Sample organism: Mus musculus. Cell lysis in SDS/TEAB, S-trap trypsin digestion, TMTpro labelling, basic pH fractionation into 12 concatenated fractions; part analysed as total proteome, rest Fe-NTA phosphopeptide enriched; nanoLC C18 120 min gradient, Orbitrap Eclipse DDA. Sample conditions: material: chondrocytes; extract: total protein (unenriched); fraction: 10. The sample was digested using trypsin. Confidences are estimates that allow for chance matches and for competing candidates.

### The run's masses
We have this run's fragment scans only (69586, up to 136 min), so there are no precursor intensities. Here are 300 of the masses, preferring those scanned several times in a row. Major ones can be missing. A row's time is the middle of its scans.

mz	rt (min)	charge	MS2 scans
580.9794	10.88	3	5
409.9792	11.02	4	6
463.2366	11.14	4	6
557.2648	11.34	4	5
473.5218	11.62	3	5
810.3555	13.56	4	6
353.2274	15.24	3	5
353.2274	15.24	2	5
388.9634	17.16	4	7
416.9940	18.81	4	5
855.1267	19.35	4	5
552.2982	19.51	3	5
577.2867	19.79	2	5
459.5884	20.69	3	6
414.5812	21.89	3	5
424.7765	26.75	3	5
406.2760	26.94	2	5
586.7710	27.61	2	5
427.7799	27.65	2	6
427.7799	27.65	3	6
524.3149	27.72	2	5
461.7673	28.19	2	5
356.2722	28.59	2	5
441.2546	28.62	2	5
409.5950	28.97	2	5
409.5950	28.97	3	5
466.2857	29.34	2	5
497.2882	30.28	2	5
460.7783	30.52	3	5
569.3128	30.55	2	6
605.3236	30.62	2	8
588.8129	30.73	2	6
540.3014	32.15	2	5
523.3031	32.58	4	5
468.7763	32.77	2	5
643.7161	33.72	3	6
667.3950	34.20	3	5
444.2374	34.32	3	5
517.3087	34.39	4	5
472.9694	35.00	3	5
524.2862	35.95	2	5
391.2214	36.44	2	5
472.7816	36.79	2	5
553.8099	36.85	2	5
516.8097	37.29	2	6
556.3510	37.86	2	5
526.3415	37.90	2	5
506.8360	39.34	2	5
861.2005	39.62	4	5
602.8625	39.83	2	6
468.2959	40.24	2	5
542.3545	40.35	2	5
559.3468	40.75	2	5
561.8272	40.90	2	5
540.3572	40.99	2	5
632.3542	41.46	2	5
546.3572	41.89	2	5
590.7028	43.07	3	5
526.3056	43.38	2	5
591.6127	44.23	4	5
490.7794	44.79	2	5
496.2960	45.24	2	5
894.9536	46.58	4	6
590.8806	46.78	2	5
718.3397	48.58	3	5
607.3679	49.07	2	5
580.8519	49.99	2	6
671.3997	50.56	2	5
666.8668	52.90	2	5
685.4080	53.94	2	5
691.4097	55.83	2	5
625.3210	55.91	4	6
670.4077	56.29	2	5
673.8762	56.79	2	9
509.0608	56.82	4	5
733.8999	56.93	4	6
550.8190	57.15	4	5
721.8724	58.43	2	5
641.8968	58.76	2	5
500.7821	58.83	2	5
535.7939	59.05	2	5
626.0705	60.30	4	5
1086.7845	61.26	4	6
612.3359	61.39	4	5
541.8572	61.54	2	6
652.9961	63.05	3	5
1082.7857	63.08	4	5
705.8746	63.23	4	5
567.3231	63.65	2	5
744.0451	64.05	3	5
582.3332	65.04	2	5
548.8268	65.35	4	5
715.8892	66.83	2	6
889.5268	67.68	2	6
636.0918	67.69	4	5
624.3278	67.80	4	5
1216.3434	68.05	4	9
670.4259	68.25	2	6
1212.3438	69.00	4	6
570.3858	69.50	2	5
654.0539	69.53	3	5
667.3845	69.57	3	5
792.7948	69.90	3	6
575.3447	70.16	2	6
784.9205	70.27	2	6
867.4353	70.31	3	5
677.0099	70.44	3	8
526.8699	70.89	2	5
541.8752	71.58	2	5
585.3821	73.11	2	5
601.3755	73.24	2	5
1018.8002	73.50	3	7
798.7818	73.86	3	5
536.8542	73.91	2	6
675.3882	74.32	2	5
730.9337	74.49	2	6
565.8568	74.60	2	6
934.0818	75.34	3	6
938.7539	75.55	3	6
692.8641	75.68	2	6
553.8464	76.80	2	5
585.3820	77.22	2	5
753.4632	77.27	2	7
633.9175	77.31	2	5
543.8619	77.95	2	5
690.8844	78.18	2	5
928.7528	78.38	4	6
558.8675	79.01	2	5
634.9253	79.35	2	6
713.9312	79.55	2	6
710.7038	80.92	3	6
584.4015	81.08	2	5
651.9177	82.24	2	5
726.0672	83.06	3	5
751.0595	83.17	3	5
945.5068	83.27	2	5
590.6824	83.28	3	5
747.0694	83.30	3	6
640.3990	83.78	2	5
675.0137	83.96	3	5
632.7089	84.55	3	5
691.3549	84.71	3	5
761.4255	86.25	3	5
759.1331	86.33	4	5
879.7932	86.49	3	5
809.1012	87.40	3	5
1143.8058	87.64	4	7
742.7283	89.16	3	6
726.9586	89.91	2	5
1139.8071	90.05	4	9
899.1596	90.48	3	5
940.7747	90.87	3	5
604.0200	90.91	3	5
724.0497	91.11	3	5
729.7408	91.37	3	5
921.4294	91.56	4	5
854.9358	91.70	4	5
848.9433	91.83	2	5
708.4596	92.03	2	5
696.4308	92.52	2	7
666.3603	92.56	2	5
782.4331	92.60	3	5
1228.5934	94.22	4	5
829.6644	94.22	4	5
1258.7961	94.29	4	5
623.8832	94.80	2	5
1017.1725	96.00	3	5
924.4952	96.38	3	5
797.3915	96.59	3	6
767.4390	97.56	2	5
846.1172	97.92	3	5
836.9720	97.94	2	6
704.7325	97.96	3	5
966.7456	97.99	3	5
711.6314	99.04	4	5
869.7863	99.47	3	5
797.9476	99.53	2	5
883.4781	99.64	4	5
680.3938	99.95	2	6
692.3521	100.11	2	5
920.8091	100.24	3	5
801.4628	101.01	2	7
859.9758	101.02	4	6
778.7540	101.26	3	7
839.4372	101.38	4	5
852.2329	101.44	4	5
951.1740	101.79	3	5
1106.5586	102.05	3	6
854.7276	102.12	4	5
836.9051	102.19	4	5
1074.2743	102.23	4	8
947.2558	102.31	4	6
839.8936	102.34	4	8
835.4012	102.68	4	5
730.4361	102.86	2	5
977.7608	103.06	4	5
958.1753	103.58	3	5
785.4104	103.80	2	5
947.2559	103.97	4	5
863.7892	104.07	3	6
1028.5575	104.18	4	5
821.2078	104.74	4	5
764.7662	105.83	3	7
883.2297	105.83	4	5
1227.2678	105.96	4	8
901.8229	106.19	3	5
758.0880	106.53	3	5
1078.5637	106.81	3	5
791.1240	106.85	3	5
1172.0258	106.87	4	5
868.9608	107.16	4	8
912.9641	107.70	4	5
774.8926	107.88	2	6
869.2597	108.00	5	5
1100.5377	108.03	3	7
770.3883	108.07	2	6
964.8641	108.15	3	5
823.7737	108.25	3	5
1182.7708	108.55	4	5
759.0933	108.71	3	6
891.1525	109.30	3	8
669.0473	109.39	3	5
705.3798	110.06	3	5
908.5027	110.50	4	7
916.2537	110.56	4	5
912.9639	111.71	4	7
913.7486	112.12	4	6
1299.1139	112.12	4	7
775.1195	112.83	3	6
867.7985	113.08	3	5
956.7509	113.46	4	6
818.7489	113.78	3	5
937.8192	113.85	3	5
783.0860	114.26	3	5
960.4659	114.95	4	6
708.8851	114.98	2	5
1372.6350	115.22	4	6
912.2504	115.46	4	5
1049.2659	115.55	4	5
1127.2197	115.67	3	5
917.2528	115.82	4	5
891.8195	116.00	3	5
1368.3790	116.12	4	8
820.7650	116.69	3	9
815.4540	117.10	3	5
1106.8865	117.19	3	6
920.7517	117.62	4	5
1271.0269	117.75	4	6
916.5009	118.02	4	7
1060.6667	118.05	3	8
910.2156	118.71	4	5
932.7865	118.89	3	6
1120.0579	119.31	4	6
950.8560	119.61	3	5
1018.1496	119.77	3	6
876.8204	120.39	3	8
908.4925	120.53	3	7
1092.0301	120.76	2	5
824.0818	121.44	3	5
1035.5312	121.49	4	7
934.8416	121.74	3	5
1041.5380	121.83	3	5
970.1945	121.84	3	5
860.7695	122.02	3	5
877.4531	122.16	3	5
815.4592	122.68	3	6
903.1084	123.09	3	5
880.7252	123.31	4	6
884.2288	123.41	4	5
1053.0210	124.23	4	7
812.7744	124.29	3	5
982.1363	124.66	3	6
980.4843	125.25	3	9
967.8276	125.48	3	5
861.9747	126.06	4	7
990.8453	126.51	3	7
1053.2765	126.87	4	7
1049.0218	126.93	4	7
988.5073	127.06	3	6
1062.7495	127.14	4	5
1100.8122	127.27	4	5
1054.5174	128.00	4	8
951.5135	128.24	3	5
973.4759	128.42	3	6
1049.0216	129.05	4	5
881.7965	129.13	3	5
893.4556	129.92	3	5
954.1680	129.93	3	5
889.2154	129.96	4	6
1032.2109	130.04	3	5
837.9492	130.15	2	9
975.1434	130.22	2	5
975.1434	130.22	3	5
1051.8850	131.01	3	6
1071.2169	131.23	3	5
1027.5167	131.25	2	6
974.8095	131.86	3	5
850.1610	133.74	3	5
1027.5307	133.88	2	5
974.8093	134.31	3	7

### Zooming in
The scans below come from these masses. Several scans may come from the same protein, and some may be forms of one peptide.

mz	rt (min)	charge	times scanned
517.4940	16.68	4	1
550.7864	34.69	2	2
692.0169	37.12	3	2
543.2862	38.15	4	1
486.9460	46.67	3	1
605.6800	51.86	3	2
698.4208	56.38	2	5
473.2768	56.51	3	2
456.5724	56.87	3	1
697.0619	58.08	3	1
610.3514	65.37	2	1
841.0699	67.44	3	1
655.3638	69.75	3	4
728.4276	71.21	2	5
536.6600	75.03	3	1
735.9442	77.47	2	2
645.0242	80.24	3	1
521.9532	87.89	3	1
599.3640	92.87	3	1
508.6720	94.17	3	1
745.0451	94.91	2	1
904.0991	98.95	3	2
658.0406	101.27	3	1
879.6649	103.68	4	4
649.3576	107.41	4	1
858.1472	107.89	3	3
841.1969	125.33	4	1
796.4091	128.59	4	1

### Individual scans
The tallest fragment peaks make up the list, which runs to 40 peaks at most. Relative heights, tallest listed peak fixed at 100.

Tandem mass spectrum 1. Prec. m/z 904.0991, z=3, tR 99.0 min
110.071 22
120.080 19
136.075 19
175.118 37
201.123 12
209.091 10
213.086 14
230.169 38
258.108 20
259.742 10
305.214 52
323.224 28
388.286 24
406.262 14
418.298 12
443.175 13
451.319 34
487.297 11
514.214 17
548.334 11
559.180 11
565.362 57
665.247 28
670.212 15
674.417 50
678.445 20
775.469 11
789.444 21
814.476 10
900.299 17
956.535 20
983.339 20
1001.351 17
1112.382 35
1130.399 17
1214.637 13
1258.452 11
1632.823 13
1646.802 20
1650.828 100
Fragment annotation:
* 451.319 = y1
* 565.362 = y2
* 678.445 = y3
* 956.535 = y5
* 900.299 = b8
* 1001.351 = b9
* 1130.399 = b10
* 1258.452 = b11
* 548.334 = y2-NH3
* 209.091 = b2-H2O
* 670.212 = b6-H2O
* 983.339 = b9-H2O
* 1112.382 = b10-H2O
* 443.175 = int. PDTE
* 559.180 = int. PAC(+57.02)DD
* 136.075 = Imm-Y
* 305.214 = intact tag
Possible sequences:
  EPAC(+57.02)DDPDTEQAALAAVDYINK(+304.21) (fairly high, 90%)
Source protein: Alpha-2-HS-glycoprotein (AHSG, P12763, Bos taurus), a common contaminant

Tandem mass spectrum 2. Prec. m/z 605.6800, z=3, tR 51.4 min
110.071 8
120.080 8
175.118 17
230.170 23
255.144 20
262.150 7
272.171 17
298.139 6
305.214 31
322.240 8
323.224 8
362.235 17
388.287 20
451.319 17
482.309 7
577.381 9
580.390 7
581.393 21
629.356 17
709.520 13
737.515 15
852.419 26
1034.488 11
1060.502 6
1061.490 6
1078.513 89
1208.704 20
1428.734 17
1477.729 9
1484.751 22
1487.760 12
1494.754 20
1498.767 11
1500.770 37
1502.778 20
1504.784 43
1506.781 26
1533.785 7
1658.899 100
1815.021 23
Fragment annotation:
* 175.118 = y1
* 272.171 = y2
* 852.419 = y8
* 1078.513 = y10
* 737.515 = b1
* 482.309 = b3^2+
* 1208.704 = b6
* 255.144 = y2-NH3
* 1060.502 = y10-H2O
* 1061.490 = y10-NH3
* 709.520 = a1
* 1815.021 = parent
* 298.139 = int. PEA
* 120.080 = Imm-F
* 305.214 = intact tag
Possible sequences:
  (+304.21)-K(+304.21)PEASSFSTPR (high, 99%)
Source protein: Ribosomal L1 domain-containing protein 1 (Rsl1d1, Q8BVY0)

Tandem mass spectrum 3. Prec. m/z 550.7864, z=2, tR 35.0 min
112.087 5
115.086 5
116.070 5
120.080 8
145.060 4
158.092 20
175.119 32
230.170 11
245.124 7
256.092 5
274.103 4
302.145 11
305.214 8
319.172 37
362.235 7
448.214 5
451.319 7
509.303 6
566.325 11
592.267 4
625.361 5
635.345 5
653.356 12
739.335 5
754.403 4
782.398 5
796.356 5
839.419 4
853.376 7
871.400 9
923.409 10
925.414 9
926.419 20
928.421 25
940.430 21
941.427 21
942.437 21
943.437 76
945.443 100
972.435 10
Fragment annotation:
* 175.119 = y1
* 319.172 = y3
* 448.214 = y4
* 592.267 = y6
* 739.335 = y7
* 362.235 = b1
* 509.303 = b2
* 566.325 = b3
* 653.356 = b4
* 782.398 = b5
* 839.419 = b6
* 158.092 = y1-NH3
* 245.124 = y2-NH3
* 302.145 = y3-NH3
* 635.345 = b4-H2O
* 625.361 = a4
* 754.403 = a5
* 256.092 = int. GSE-H2O
* 274.103 = int. GSE
* 112.087 = Imm-R-NH3
* 120.080 = Imm-F
* 305.214 = intact tag
Possible sequences:
  (+304.21)-GFGSEGSR (high, 99%)
Source protein: Isoform 2 of RNA-binding protein 8A (Rbm8a, Q9CWZ3-2)

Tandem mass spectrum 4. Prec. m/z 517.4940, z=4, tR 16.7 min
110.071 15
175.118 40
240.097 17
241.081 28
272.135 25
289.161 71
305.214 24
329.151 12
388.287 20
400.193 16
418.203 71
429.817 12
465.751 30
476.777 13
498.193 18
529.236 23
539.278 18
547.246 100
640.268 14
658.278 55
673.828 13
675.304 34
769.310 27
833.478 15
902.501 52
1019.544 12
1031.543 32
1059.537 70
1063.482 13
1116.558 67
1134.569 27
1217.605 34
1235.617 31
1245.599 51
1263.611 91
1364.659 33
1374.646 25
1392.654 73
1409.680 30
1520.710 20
Fragment annotation:
* 175.118 = y1
* 289.161 = y2
* 418.203 = y3
* 547.246 = y4
* 675.304 = y5
* 539.278 = b6^2+
* 1134.569 = b7
* 1263.611 = b8
* 1392.654 = b9
* 1520.710 = b10
* 272.135 = y2-NH3
* 400.193 = y3-H2O
* 529.236 = y4-H2O
* 658.278 = y5-NH3
* 329.151 = y5-H2O^2+
* 498.193 = b4-H2O
* 465.751 = b5-H2O^2+
* 1059.537 = b6-H2O
* 1116.558 = b7-H2O
* 1245.599 = b8-H2O
* 1374.646 = b9-H2O
* 1235.617 = a8
* 1364.659 = a9
* 833.478 = int. DRK(+304.21)E
* 305.214 = intact tag
Possible sequences:
  EDDRK(+304.21)EGEEQEENR (high, 99%)
Source protein: DNA (cytosine-5)-methyltransferase 3A (Dnmt3a, O88508)

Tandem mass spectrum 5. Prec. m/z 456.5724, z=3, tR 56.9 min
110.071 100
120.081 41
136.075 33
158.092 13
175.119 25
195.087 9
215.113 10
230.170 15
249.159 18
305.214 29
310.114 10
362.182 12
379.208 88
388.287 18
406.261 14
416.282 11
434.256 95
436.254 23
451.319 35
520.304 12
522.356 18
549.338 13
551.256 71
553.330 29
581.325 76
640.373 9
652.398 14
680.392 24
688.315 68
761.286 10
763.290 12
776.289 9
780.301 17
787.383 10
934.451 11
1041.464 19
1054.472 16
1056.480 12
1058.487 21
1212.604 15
Fragment annotation:
* 175.119 = y1
* 379.208 = y3
* 551.256 = y5
* 688.315 = y6
* 787.383 = y7
* 934.451 = y8
* 434.256 = b1
* 581.325 = b2
* 680.392 = b3
* 158.092 = y1-NH3
* 215.113 = y2-NH3
* 362.182 = y3-NH3
* 406.261 = a1
* 553.330 = a2
* 652.398 = a3
* 195.087 = int. HG
* 310.114 = int. HGD
* 110.071 = Imm-H
* 120.081 = Imm-F
* 305.214 = intact tag
Possible sequences:
  (+304.21)-EFVHGDFGR (high, 99%)
Source protein: tRNA pseudouridine synthase Pus10 (Pus10, Q9D3U0)

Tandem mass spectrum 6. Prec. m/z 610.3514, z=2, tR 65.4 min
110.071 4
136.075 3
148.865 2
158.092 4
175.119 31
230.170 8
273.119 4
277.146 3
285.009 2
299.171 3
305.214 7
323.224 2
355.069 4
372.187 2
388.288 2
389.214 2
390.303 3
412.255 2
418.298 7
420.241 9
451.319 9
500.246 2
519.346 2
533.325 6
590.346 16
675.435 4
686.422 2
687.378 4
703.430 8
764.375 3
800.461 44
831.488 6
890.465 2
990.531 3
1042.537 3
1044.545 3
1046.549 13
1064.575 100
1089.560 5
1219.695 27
Fragment annotation:
* 175.119 = y1
* 389.214 = y3
* 687.378 = y6
* 800.461 = y7
* 420.241 = b1
* 533.325 = b2
* 590.346 = b3
* 703.430 = b4
* 831.488 = b5
* 158.092 = y1-NH3
* 273.119 = y2-NH3
* 372.187 = y3-NH3
* 500.246 = y4-NH3
* 675.435 = a4
* 1219.695 = parent
* 299.171 = int. GIQ
* 412.255 = int. LGIQ
* 305.214 = intact tag
Possible sequences:
  (+304.21)-DLGIQVDR (high, 99%)
Source protein: DNA (cytosine-5)-methyltransferase 3A (Dnmt3a, O88508)

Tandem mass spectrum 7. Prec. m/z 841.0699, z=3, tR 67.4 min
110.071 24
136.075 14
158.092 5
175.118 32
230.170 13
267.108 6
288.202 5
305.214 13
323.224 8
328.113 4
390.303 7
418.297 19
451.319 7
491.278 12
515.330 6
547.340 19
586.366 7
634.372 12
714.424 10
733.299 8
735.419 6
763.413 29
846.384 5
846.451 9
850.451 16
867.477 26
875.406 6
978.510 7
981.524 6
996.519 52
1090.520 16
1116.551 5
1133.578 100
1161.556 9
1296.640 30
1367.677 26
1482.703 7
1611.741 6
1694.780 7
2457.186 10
Fragment annotation:
* 175.118 = y1
* 288.202 = y2
* 515.330 = y4
* 586.366 = y5
* 714.424 = y6
* 867.477 = y7
* 996.519 = y8
* 1133.578 = y9
* 1296.640 = y10
* 1367.677 = y11
* 1482.703 = y12
* 1611.741 = y13
* 418.297 = b1
* 547.340 = b2
* 634.372 = b3
* 763.413 = b4
* 158.092 = y1-NH3
* 850.451 = y7-NH3
* 978.510 = y8-H2O
* 1116.551 = y9-NH3
* 1694.780 = y14-CH4SO
* 846.451 = b5-CH4SO
* 1090.520 = b7-CH4SO
* 1161.556 = b8-CH4SO
* 390.303 = a1
* 735.419 = a4
* 267.108 = int. HE
* 110.071 = Imm-H
* 136.075 = Imm-Y
* 305.214 = intact tag
Possible sequences:
  (+304.21)-LESEM(+15.99)EDAYHEH(+15.99)QANLLR (fairly high, 90%)
Source protein: Splicing factor, proline- and glutamine-rich (Sfpq, Q8VIJ6)

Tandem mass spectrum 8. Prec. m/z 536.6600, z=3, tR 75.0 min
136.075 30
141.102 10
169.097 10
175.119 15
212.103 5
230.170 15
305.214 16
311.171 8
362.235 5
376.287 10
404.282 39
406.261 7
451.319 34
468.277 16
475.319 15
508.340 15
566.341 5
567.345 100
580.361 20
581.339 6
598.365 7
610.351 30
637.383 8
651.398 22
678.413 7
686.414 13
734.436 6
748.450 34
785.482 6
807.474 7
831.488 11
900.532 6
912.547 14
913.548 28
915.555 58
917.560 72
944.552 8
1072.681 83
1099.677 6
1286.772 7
Fragment annotation:
* 451.319 = y1
* 580.361 = y2
* 651.398 = y3
* 748.450 = y4
* 404.282 = b1
* 567.345 = b2
* 376.287 = a1
* 136.075 = Imm-Y
* 305.214 = intact tag
Possible sequences:
  (+304.21)-VYPPVPAEK(+304.21) (high, 99%)
Source protein: DNA (cytosine-5)-methyltransferase 3A (Dnmt3a, O88508)

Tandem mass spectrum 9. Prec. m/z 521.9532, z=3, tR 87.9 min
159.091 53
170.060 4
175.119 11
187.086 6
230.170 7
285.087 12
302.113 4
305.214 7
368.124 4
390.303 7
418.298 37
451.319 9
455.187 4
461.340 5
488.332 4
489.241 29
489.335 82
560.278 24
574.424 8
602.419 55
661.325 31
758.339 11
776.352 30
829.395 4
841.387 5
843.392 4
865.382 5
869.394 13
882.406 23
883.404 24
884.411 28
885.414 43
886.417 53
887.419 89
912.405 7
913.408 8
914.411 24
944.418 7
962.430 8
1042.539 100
Fragment annotation:
* 175.119 = y1
* 489.241 = y4
* 560.278 = y5
* 661.325 = y6
* 776.352 = y7
* 962.430 = y8
* 418.298 = b1
* 489.335 = b2
* 602.419 = b3
* 758.339 = y7-H2O
* 944.418 = y8-H2O
* 390.303 = a1
* 461.340 = a2
* 574.424 = a3
* 302.113 = int. WD
* 159.091 = Imm-W
* 305.214 = intact tag
Possible sequences:
  (+304.21)-LAIWDTAGQER (high, 99%)
Source protein: Ras-related protein Rab-21 (Rab21, P35282) (or a close relative)

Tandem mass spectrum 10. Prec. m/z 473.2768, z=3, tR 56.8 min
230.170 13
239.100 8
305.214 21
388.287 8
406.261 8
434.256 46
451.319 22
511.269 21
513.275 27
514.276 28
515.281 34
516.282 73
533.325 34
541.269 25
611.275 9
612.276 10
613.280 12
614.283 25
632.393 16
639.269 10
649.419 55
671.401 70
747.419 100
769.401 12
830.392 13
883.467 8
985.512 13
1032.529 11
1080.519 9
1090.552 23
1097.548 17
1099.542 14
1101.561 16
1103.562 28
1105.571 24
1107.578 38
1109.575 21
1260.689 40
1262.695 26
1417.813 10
Fragment annotation:
* 451.319 = y1
* 649.419 = y3
* 434.256 = b1
* 533.325 = b2
* 632.393 = b3
* 769.401 = b4
* 406.261 = a1
* 1417.813 = parent
* 305.214 = intact tag
Possible sequences:
  (+304.21)-EVVDPTK(+304.21) plus a sodium ion in place of a proton (+21.982 Da), site not determined (fairly high, 90%)
Source protein: Alpha-2-HS-glycoprotein (AHSG, P12763, Bos taurus), a common contaminant

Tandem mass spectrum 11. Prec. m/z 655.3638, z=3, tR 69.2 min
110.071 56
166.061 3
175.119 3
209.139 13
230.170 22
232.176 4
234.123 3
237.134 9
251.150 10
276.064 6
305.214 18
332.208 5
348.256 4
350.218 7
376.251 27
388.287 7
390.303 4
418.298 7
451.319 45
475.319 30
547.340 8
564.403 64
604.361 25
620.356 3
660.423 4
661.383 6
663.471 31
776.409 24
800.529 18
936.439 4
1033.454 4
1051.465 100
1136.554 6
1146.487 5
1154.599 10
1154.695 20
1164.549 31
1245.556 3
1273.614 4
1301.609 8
Fragment annotation:
* 451.319 = y1
* 564.403 = y2
* 663.471 = y3
* 800.529 = y4
* 376.251 = b1
* 475.319 = b2
* 604.361 = b3
* 661.383 = b4
* 776.409 = b5
* 936.439 = b6
* 1051.465 = b7
* 1164.549 = b8
* 1301.609 = b9
* 1033.454 = b7-H2O
* 348.256 = a1
* 1136.554 = a8
* 1273.614 = a9
* 209.139 = int. HV-CO
* 237.134 = int. HV
* 251.150 = int. IH
* 276.064 = int. DC(+57.02)
* 350.218 = int. IHV
* 110.071 = Imm-H
* 305.214 = intact tag
Possible sequences:
  (+304.21)-AVEGDC(+57.02)DIHVLK(+304.21) (high, 99%)
Source protein: Alpha-2-HS-glycoprotein (AHSG, P12763, Bos taurus), a common contaminant

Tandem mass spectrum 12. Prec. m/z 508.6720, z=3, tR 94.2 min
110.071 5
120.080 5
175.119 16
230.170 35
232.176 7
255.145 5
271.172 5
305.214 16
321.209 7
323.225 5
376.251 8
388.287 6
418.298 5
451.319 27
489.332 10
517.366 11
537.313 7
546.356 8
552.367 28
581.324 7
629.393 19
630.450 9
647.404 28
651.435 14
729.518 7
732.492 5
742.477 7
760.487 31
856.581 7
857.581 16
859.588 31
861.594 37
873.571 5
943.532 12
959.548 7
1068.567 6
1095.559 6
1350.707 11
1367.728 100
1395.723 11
Fragment annotation:
* 451.319 = y1
* 552.367 = y2
* 651.435 = y3
* 376.251 = b1
* 489.332 = b2
* 546.356 = b3
* 647.404 = b4
* 760.487 = b5
* 873.571 = b6
* 859.588 = y5-H2O
* 629.393 = b4-H2O
* 742.477 = b5-H2O
* 732.492 = a5
* 305.214 = intact tag
Possible sequences:
  (+304.21)-AIGTLIVTK(+304.21) (high, 99%)
Source protein: Protein-glutamine gamma-glutamyltransferase K (Tgm1, Q9JLF6)

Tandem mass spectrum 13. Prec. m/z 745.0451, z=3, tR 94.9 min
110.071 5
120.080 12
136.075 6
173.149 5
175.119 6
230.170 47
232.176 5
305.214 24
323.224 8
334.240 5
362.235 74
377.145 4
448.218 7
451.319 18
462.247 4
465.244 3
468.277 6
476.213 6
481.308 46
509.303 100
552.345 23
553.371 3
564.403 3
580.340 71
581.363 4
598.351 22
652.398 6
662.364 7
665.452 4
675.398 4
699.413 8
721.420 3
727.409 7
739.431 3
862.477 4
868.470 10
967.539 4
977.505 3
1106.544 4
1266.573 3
Fragment annotation:
* 175.119 = y1
* 462.247 = y4
* 662.364 = y6
* 862.477 = y8
* 977.505 = y9
* 1106.544 = y10
* 1266.573 = y11
* 468.277 = b1
* 581.363 = b2
* 652.398 = b3
* 739.431 = b4
* 868.470 = b5
* 967.539 = b6
* 721.420 = b4-H2O
* 553.371 = a2
* 136.075 = Imm-Y
* 305.214 = intact tag
Possible sequences:
  (+304.21)-YIASEVC(+57.02)EDSITVGMVR (fairly high, 90%)
Source protein: DNA (cytosine-5)-methyltransferase 3A (Dnmt3a, O88508)

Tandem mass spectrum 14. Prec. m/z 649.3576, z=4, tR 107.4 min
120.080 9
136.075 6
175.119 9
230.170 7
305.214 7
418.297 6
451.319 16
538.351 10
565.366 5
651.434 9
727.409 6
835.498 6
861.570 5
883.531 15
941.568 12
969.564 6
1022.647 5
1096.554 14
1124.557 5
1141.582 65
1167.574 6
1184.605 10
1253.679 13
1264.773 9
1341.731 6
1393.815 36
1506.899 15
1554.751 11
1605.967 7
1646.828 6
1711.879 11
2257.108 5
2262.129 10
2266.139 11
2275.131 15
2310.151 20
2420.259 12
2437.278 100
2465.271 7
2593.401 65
Fragment annotation:
* 175.119 = y1
* 883.531 = y4
* 1341.731 = y8
* 1646.828 = y11
* 418.297 = b1
* 565.366 = b2
* 835.498 = b5
* 1253.679 = b9
* 1711.879 = b13
* 120.080 = Imm-F
* 305.214 = intact tag
Possible sequences:
  (+304.21)-LFVGNLPADITEDEFK(+304.21)R with a sodium ion in place of a proton (+21.982 Da); the site is not settled (low, 40%)
  other (low, 60%)
Source protein: Splicing factor, proline- and glutamine-rich (Sfpq, Q8VIJ6), if the peptide is right

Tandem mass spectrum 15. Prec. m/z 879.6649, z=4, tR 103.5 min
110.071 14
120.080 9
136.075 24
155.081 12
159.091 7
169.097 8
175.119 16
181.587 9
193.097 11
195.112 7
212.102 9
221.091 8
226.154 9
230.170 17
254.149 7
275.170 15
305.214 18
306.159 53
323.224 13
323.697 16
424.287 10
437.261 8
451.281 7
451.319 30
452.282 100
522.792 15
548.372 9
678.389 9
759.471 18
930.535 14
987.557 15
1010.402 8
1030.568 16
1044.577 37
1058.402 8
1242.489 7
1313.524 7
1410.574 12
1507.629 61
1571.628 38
Fragment annotation:
* 175.119 = y1
* 306.159 = y2
* 1058.402 = y10
* 1571.628 = y15
* 452.282 = b1
* 759.471 = b4
* 930.535 = b7
* 987.557 = b8
* 1044.577 = b9
* 1242.489 = y12-CH4SO
* 1313.524 = y13-CH4SO
* 1410.574 = y14-CH4SO
* 1507.629 = y15-CH4SO
* 424.287 = a1
* 155.081 = int. PG
* 169.097 = int. PA
* 193.097 = int. GY-CO
* 195.112 = int. PP
* 212.102 = int. NP
* 221.091 = int. GY
* 254.149 = int. PGV
* 120.080 = Imm-F
* 136.075 = Imm-Y
* 305.214 = intact tag
Possible sequences:
  (+304.21)-FPPLGGGGGIGYEANPGVPPATM(+15.99)SGSMMGSDMR (medium, 80%)
  other (very low, 20%)
Source protein: Splicing factor, proline- and glutamine-rich (Sfpq, Q8VIJ6), if the peptide is right

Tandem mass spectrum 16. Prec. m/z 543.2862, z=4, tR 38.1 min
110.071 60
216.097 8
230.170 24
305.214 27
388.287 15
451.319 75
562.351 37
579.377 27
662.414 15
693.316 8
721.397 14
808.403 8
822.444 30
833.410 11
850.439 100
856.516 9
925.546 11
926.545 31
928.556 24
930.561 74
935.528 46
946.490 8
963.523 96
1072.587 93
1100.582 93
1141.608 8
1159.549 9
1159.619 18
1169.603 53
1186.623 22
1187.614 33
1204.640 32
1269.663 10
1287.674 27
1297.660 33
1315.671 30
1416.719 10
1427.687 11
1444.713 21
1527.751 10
Fragment annotation:
* 451.319 = y1
* 579.377 = y2
* 721.397 = b3
* 850.439 = b4
* 963.523 = b5
* 1100.582 = b6
* 1187.614 = b7
* 1315.671 = b8
* 1444.713 = b9
* 562.351 = y2-NH3
* 662.414 = y3-CH4SO
* 833.410 = b4-NH3
* 946.490 = b5-NH3
* 1169.603 = b7-H2O
* 1297.660 = b8-H2O
* 1427.687 = b9-NH3
* 1527.751 = b10-CH4SO
* 822.444 = a4
* 935.528 = a5
* 1072.587 = a6
* 1159.619 = a7
* 1287.674 = a8
* 1416.719 = a9
* 216.097 = int. SQ
* 110.071 = Imm-H
* 305.214 = intact tag
Possible sequences:
  (+304.21)-RMEELHSQEM(+15.99)QK(+304.21) (high, 99%)
Source protein: Splicing factor, proline- and glutamine-rich (Sfpq, Q8VIJ6)

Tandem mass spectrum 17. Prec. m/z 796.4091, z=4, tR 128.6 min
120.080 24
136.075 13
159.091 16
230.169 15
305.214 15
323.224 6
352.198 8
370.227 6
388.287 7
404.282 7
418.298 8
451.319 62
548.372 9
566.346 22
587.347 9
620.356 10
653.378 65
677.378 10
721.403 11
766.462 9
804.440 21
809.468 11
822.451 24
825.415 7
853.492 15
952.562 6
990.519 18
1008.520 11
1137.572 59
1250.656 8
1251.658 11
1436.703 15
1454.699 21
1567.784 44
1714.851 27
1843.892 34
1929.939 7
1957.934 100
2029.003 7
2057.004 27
Fragment annotation:
* 451.319 = y1
* 566.346 = y2
* 653.378 = y3
* 809.468 = y5
* 1454.699 = b9
* 1567.784 = b10
* 1714.851 = b11
* 1843.892 = b12
* 1957.934 = b13
* 2057.004 = b14
* 1929.939 = a13
* 2029.003 = a14
* 120.080 = Imm-F
* 159.091 = Imm-W
* 305.214 = intact tag
Possible sequences:
  (+304.21)-EGDDRPFFWLFENVVAM(+15.99)GVSDK(+304.21) (fairly high, 90%)
Source protein: DNA (cytosine-5)-methyltransferase 3A (Dnmt3a, O88508)
Apparently also in the isolation window: (+304.21)-DSITTWEILAVSLSDK(+304.21) (3+, m/z 796.12): b3 620.356, b4 721.403, y4 766.462, b5 822.451, y5 853.492, y6 952.562, b7 1137.572, b8 1250.656

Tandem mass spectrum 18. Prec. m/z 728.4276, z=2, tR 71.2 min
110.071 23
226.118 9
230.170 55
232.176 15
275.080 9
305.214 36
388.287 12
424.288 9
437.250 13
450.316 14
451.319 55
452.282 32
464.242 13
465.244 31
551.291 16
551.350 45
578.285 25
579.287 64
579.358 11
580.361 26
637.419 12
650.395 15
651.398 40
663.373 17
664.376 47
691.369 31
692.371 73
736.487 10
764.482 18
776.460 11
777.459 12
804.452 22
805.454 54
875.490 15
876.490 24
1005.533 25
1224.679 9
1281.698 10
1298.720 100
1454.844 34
Fragment annotation:
* 451.319 = y1
* 580.361 = y2
* 651.398 = y3
* 764.482 = y4
* 465.244 = b1
* 579.287 = b2
* 692.371 = b3
* 805.454 = b4
* 876.490 = b5
* 1005.533 = b6
* 437.250 = a1
* 551.291 = a2
* 664.376 = a3
* 777.459 = a4
* 305.214 = intact tag
Possible sequences:
  (+304.21)-C(+57.02)NLLAEK(+304.21) (high, 99%)
Source protein: Alpha-2-HS-glycoprotein (AHSG, P12763, Bos taurus), a common contaminant

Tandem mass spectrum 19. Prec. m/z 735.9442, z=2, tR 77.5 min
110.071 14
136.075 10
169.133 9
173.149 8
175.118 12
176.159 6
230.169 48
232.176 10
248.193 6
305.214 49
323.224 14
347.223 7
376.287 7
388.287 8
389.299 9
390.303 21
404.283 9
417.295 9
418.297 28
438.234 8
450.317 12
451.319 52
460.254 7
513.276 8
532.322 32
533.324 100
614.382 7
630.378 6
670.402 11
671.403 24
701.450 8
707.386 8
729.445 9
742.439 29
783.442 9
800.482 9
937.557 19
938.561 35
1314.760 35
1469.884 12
Fragment annotation:
* 451.319 = y1
* 614.382 = y2
* 671.403 = y3
* 742.439 = y4
* 938.561 = y6
* 418.297 = b1
* 533.324 = b2
* 630.378 = b3
* 729.445 = b4
* 800.482 = b5
* 390.303 = a1
* 701.450 = a4
* 136.075 = Imm-Y
* 305.214 = intact tag
Possible sequences:
  (+304.21)-LDPVAGYK(+304.21) (high, 99%)
Source protein: Alpha-2-HS-glycoprotein (AHSG, P12763, Bos taurus), a common contaminant

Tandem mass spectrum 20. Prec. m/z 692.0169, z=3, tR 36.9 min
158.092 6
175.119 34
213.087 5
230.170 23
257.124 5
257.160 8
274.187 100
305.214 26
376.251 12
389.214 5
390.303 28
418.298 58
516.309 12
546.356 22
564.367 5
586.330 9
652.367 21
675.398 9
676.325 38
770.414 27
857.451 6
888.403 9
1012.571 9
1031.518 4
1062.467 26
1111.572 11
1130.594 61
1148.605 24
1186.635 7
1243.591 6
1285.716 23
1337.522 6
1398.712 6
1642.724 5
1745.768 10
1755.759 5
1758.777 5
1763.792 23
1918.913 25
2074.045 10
Fragment annotation:
* 175.119 = y1
* 274.187 = y2
* 389.214 = y3
* 676.325 = y6
* 888.403 = y8
* 1062.467 = y10
* 1337.522 = y12
* 1012.571 = b3
* 1186.635 = b5
* 1398.712 = b7
* 158.092 = y1-NH3
* 257.160 = y2-NH3
* 305.214 = intact tag
Possible sequences:
  (+304.21)-K(+304.21)C(+57.02)DSSPDSAEDVR (high, 99%)
Source protein: Alpha-2-HS-glycoprotein (AHSG, P12763, Bos taurus), a common contaminant

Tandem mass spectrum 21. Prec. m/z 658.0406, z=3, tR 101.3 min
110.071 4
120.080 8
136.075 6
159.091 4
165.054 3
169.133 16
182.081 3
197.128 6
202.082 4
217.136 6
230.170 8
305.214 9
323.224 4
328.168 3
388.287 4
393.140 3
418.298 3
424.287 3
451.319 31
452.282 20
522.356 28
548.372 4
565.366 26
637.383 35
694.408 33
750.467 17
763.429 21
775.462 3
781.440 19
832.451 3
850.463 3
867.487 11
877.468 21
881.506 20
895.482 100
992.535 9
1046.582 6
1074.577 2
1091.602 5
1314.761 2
Fragment annotation:
* 451.319 = y1
* 522.356 = y2
* 637.383 = y3
* 750.467 = y4
* 881.506 = y5
* 452.282 = b1
* 565.366 = b2
* 694.408 = b3
* 781.440 = b4
* 895.482 = b5
* 992.535 = b6
* 1091.602 = b7
* 763.429 = b4-H2O
* 877.468 = b5-H2O
* 1074.577 = b7-NH3
* 424.287 = a1
* 867.487 = a5
* 169.133 = int. PV-CO
* 197.128 = int. PV
* 202.082 = int. SN
* 328.168 = int. PVM
* 120.080 = Imm-F
* 305.214 = intact tag
Possible sequences:
  (+304.21)-FLESNPVMIDAK(+304.21) (high, 99%)
Source protein: DNA (cytosine-5)-methyltransferase 3A (Dnmt3a, O88508)

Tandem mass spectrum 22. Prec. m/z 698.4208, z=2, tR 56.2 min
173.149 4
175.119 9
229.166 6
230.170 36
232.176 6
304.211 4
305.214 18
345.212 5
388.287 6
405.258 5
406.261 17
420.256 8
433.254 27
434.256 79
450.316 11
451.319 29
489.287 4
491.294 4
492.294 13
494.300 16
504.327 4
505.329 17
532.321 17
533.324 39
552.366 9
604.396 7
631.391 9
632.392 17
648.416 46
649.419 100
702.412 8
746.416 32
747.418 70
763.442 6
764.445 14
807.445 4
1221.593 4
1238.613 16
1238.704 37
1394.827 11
Relative to scan 10, the neutral mass is about 21.98 Da lighter. Recurring here: that scan's b1, b2, b3, y1 and y3. Shifted by that mass: scan 10's b4 to 747.418.
Fragment annotation:
* 451.319 = y1
* 552.366 = y2
* 649.419 = y3
* 764.445 = y4
* 434.256 = b1
* 533.324 = b2
* 632.392 = b3
* 747.418 = b4
* 406.261 = a1
* 505.329 = a2
* 604.396 = a3
* 305.214 = intact tag
Possible sequences:
  (+304.21)-EVVDPTK(+304.21) (high, 99%)
Source protein: Alpha-2-HS-glycoprotein (AHSG, P12763, Bos taurus), a common contaminant

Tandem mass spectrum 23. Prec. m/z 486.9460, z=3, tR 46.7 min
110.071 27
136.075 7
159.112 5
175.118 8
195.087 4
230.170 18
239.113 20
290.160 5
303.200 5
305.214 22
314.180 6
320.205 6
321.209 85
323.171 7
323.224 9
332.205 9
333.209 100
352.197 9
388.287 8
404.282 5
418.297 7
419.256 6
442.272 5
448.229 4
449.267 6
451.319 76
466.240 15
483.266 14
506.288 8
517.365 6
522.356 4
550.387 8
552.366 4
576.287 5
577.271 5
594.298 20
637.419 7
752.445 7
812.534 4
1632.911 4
Fragment annotation:
* 451.319 = y1
* 550.387 = y2
* 637.419 = y3
* 752.445 = y4
* 239.113 = b2
* 352.197 = b3
* 466.240 = b4
* 594.298 = b5
* 448.229 = b4-H2O
* 576.287 = b5-H2O
* 577.271 = b5-NH3
* 110.071 = Imm-H
* 305.214 = intact tag
Possible sequences:
  HTLNQIDSVK(+304.21) (high, 99%)
Source protein: Alpha-2-HS-glycoprotein (AHSG, P12763, Bos taurus), a common contaminant

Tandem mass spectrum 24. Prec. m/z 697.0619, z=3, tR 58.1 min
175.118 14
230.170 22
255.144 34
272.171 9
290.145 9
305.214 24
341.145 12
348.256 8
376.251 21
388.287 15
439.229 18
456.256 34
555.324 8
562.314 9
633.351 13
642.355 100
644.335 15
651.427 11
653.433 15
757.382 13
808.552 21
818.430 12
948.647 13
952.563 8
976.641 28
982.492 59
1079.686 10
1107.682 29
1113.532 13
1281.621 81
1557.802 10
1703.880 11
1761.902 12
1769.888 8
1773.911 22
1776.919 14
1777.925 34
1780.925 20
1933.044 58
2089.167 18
Fragment annotation:
* 175.118 = y1
* 272.171 = y2
* 456.256 = y4
* 555.324 = y5
* 642.355 = y6
* 757.382 = y7
* 982.492 = y9
* 1113.532 = y10
* 1281.621 = y12
* 376.251 = b1
* 808.552 = b2
* 976.641 = b4
* 1107.682 = b5
* 255.144 = y2-NH3
* 439.229 = y4-NH3
* 348.256 = a1
* 948.647 = a4
* 1079.686 = a5
* 2089.167 = parent
* 341.145 = int. PQD
* 305.214 = intact tag
Possible sequences:
  (+304.21)-AK(+304.21)PAMPQDSVPSPR (high, 99%)
Source protein: ATP-citrate synthase (Acly, Q3V117)
Apparently also in the isolation window: (+304.21)-GAEAANVTGPDGVPVEGSR (3+, m/z 696.36): b3 562.314, b4 633.351, y6 644.335, b6 818.430

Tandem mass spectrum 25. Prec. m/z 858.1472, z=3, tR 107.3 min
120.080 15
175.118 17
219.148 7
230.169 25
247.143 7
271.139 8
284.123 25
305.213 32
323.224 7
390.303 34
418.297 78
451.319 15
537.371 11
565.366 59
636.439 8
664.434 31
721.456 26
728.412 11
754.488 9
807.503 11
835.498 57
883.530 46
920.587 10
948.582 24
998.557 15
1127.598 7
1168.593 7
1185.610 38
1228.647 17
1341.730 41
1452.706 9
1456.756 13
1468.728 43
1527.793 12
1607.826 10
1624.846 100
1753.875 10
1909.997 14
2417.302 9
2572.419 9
Fragment annotation:
* 175.118 = y1
* 754.488 = y3
* 883.530 = y4
* 998.557 = y5
* 1127.598 = y6
* 1228.647 = y7
* 1341.730 = y8
* 1456.756 = y9
* 1527.793 = y10
* 1624.846 = y11
* 418.297 = b1
* 565.366 = b2
* 664.434 = b3
* 721.456 = b4
* 835.498 = b5
* 948.582 = b6
* 1607.826 = y11-NH3
* 390.303 = a1
* 537.371 = a2
* 636.439 = a3
* 807.503 = a5
* 920.587 = a6
* 2572.419 = parent
* 219.148 = int. FV-CO
* 247.143 = int. FV
* 271.139 = int. VGN
* 284.123 = int. PAD
* 120.080 = Imm-F
* 305.213 = intact tag
Possible sequences:
  (+304.21)-LFVGNLPADITEDEFK(+304.21)R (high, 99%)
Source protein: Splicing factor, proline- and glutamine-rich (Sfpq, Q8VIJ6)

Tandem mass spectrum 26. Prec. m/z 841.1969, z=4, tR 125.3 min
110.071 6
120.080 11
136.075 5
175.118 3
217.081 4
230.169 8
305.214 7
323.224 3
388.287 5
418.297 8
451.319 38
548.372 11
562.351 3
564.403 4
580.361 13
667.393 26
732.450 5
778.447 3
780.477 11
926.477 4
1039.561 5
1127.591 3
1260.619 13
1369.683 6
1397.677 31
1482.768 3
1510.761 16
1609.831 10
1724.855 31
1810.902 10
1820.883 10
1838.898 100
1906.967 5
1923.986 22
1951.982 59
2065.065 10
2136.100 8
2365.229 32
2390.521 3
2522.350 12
Fragment annotation:
* 451.319 = y1
* 580.361 = y2
* 667.393 = y3
* 780.477 = y4
* 1127.591 = y7
* 418.297 = b1
* 1260.619 = b9
* 1397.677 = b10
* 1510.761 = b11
* 1609.831 = b12
* 1724.855 = b13
* 1838.898 = b14
* 1951.982 = b15
* 2065.065 = b16
* 2136.100 = b17
* 562.351 = y2-H2O
* 1820.883 = b14-H2O
* 1369.683 = a10
* 1482.768 = a11
* 1810.902 = a14
* 1923.986 = a15
* 217.081 = int. SE
* 110.071 = Imm-H
* 305.214 = intact tag
Possible sequences:
  (+304.21)-IGHTGMETEHIVDNILAVSEMLSEK(+304.21) (high, 99%)
Source protein: Ribosomal L1 domain-containing protein 1 (Rsl1d1, Q8BVY0)

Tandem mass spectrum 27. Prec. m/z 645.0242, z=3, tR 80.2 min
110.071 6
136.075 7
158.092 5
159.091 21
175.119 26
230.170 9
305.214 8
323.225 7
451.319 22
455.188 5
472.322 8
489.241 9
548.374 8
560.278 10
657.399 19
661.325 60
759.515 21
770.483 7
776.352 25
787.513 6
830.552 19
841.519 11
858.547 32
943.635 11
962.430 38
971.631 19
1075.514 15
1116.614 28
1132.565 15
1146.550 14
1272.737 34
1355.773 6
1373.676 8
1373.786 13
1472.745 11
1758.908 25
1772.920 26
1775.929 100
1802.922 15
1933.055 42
Compared with scan 9, the neutral mass is about 369.21 Da heavier. Recurring here: that scan's y1, y4, y5, y6, y7 and y8. Shifted by that mass: scan 9's b1 to 787.513 (b4 here), b2 to 858.547 (b5 here), b3 to 971.631 (b6 here).
Fragment annotation:
* 175.119 = y1
* 489.241 = y4
* 560.278 = y5
* 661.325 = y6
* 776.352 = y7
* 962.430 = y8
* 1075.514 = y9
* 1146.550 = y10
* 1373.676 = y12
* 1472.745 = y13
* 787.513 = b4
* 858.547 = b5
* 971.631 = b6
* 1272.737 = b8
* 1373.786 = b9
* 158.092 = y1-NH3
* 657.399 = b3-NH3
* 770.483 = b4-NH3
* 841.519 = b5-NH3
* 1355.773 = b9-H2O
* 759.515 = a4
* 830.552 = a5
* 943.635 = a6
* 1933.055 = parent
* 159.091 = Imm-W
* 305.214 = intact tag
Possible sequences:
  (+304.21)-RVNLAIWDTAGQER (high, 99%)
Source protein: Ras-related protein Rab-21 (Rab21, P35282)

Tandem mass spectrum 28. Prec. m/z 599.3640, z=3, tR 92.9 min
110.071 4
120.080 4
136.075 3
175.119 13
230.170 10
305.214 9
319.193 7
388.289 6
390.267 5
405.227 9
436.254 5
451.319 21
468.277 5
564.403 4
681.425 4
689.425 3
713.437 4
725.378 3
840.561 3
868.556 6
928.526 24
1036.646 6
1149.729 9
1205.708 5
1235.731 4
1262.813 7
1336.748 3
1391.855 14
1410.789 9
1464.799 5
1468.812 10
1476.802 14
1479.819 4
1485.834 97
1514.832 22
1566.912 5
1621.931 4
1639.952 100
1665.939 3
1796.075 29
Fragment annotation:
* 175.119 = y1
* 405.227 = y3
* 928.526 = y8
* 436.254 = b1
* 868.556 = b2
* 1036.646 = b4
* 1149.729 = b5
* 1262.813 = b6
* 1391.855 = b7
* 840.561 = a2
* 1796.075 = parent
* 305.214 = intact tag
Possible sequences:
  (+304.21)-MK(+304.21)PALLEVMR (high, 99%)
Source protein: Carbohydrate sulfotransferase 11 (Chst11, Q9JME2)

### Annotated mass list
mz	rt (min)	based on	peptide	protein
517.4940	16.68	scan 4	EDDRK(+304.21)EGEEQEENR	Dnmt3a
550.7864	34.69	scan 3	(+304.21)-GFGSEGSR	Rbm8a
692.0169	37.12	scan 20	(+304.21)-K(+304.21)C(+57.02)DSSPDSAEDVR	AHSG of Bos taurus, a contaminant
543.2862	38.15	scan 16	(+304.21)-RMEELHSQEM(+15.99)QK(+304.21)	Sfpq
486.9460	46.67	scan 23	HTLNQIDSVK(+304.21)	AHSG of Bos taurus, a contaminant
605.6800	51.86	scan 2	(+304.21)-K(+304.21)PEASSFSTPR	Rsl1d1
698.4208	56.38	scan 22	(+304.21)-EVVDPTK(+304.21)	AHSG of Bos taurus, a contaminant
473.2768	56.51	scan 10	(+304.21)-EVVDPTK(+304.21) plus a sodium ion in place of a proton (+21.982 Da), site not determined	AHSG of Bos taurus, a contaminant
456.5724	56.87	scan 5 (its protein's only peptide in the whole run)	(+304.21)-EFVHGDFGR	Pus10 (rests on one peptide)
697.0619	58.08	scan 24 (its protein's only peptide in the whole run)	(+304.21)-AK(+304.21)PAMPQDSVPSPR	Acly (rests on one peptide)
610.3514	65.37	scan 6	(+304.21)-DLGIQVDR	Dnmt3a
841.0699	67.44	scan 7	(+304.21)-LESEM(+15.99)EDAYHEH(+15.99)QANLLR	Sfpq
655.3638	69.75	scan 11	(+304.21)-AVEGDC(+57.02)DIHVLK(+304.21)	AHSG of Bos taurus, a contaminant
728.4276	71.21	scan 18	(+304.21)-C(+57.02)NLLAEK(+304.21)	AHSG of Bos taurus, a contaminant
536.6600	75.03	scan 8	(+304.21)-VYPPVPAEK(+304.21)	Dnmt3a
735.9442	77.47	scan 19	(+304.21)-LDPVAGYK(+304.21)	AHSG of Bos taurus, a contaminant
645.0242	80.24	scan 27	(+304.21)-RVNLAIWDTAGQER	Rab21
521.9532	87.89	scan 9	(+304.21)-LAIWDTAGQER	Rab21 (or a close relative)
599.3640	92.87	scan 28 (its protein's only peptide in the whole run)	(+304.21)-MK(+304.21)PALLEVMR	Chst11 (rests on one peptide)
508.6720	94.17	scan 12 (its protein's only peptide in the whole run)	(+304.21)-AIGTLIVTK(+304.21)	Tgm1 (rests on one peptide)
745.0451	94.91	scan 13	(+304.21)-YIASEVC(+57.02)EDSITVGMVR	Dnmt3a
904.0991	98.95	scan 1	EPAC(+57.02)DDPDTEQAALAAVDYINK(+304.21)	AHSG of Bos taurus, a contaminant
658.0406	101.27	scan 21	(+304.21)-FLESNPVMIDAK(+304.21)	Dnmt3a
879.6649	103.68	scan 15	(+304.21)-FPPLGGGGGIGYEANPGVPPATM(+15.99)SGSMMGSDMR (uncertain)	Sfpq, if the peptide is right
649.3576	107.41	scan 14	(+304.21)-LFVGNLPADITEDEFK(+304.21)R plus a sodium ion in place of a proton (+21.982 Da), site not determined (only a guess)	Sfpq, if the peptide is right
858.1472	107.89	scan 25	(+304.21)-LFVGNLPADITEDEFK(+304.21)R	Sfpq
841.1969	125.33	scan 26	(+304.21)-IGHTGMETEHIVDNILAVSEMLSEK(+304.21)	Rsl1d1
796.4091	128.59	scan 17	(+304.21)-EGDDRPFFWLFENVVAM(+15.99)GVSDK(+304.21)	Dnmt3a

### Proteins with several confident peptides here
- Scans 1, 10, 11, 18, 19, 20, 22 and 23: 7 peptides of Alpha-2-HS-glycoprotein (AHSG, P12763, Bos taurus), a common contaminant. These scans cover residues 21-50, 58-67, 109-120, 131-143 and 212-225 of its 359 residues.
- Scans 2 and 26: 2 peptides of Ribosomal L1 domain-containing protein 1 (Rsl1d1, Q8BVY0). These scans cover residues 215-239 and 421-431 of its 452 residues.
- Scans 4, 6, 8, 13, 17 and 21: 6 peptides of DNA (cytosine-5)-methyltransferase 3A (Dnmt3a, O88508). These scans cover residues 17-30, 618-626, 648-672, 741-762 and 768-779 of its 908 residues.
- Scans 7, 16 and 25: 3 peptides of Splicing factor, proline- and glutamine-rich (Sfpq, Q8VIJ6). These scans cover residues 291-307, 511-528 and 540-551 of its 699 residues. Scans 14 and 15 may belong here too.
- Scans 9 and 27: 2 peptides of Ras-related protein Rab-21 (Rab21, P35282). These scans cover residues 65-78 of its 222 residues. 1 of the peptides could also come from a close relative.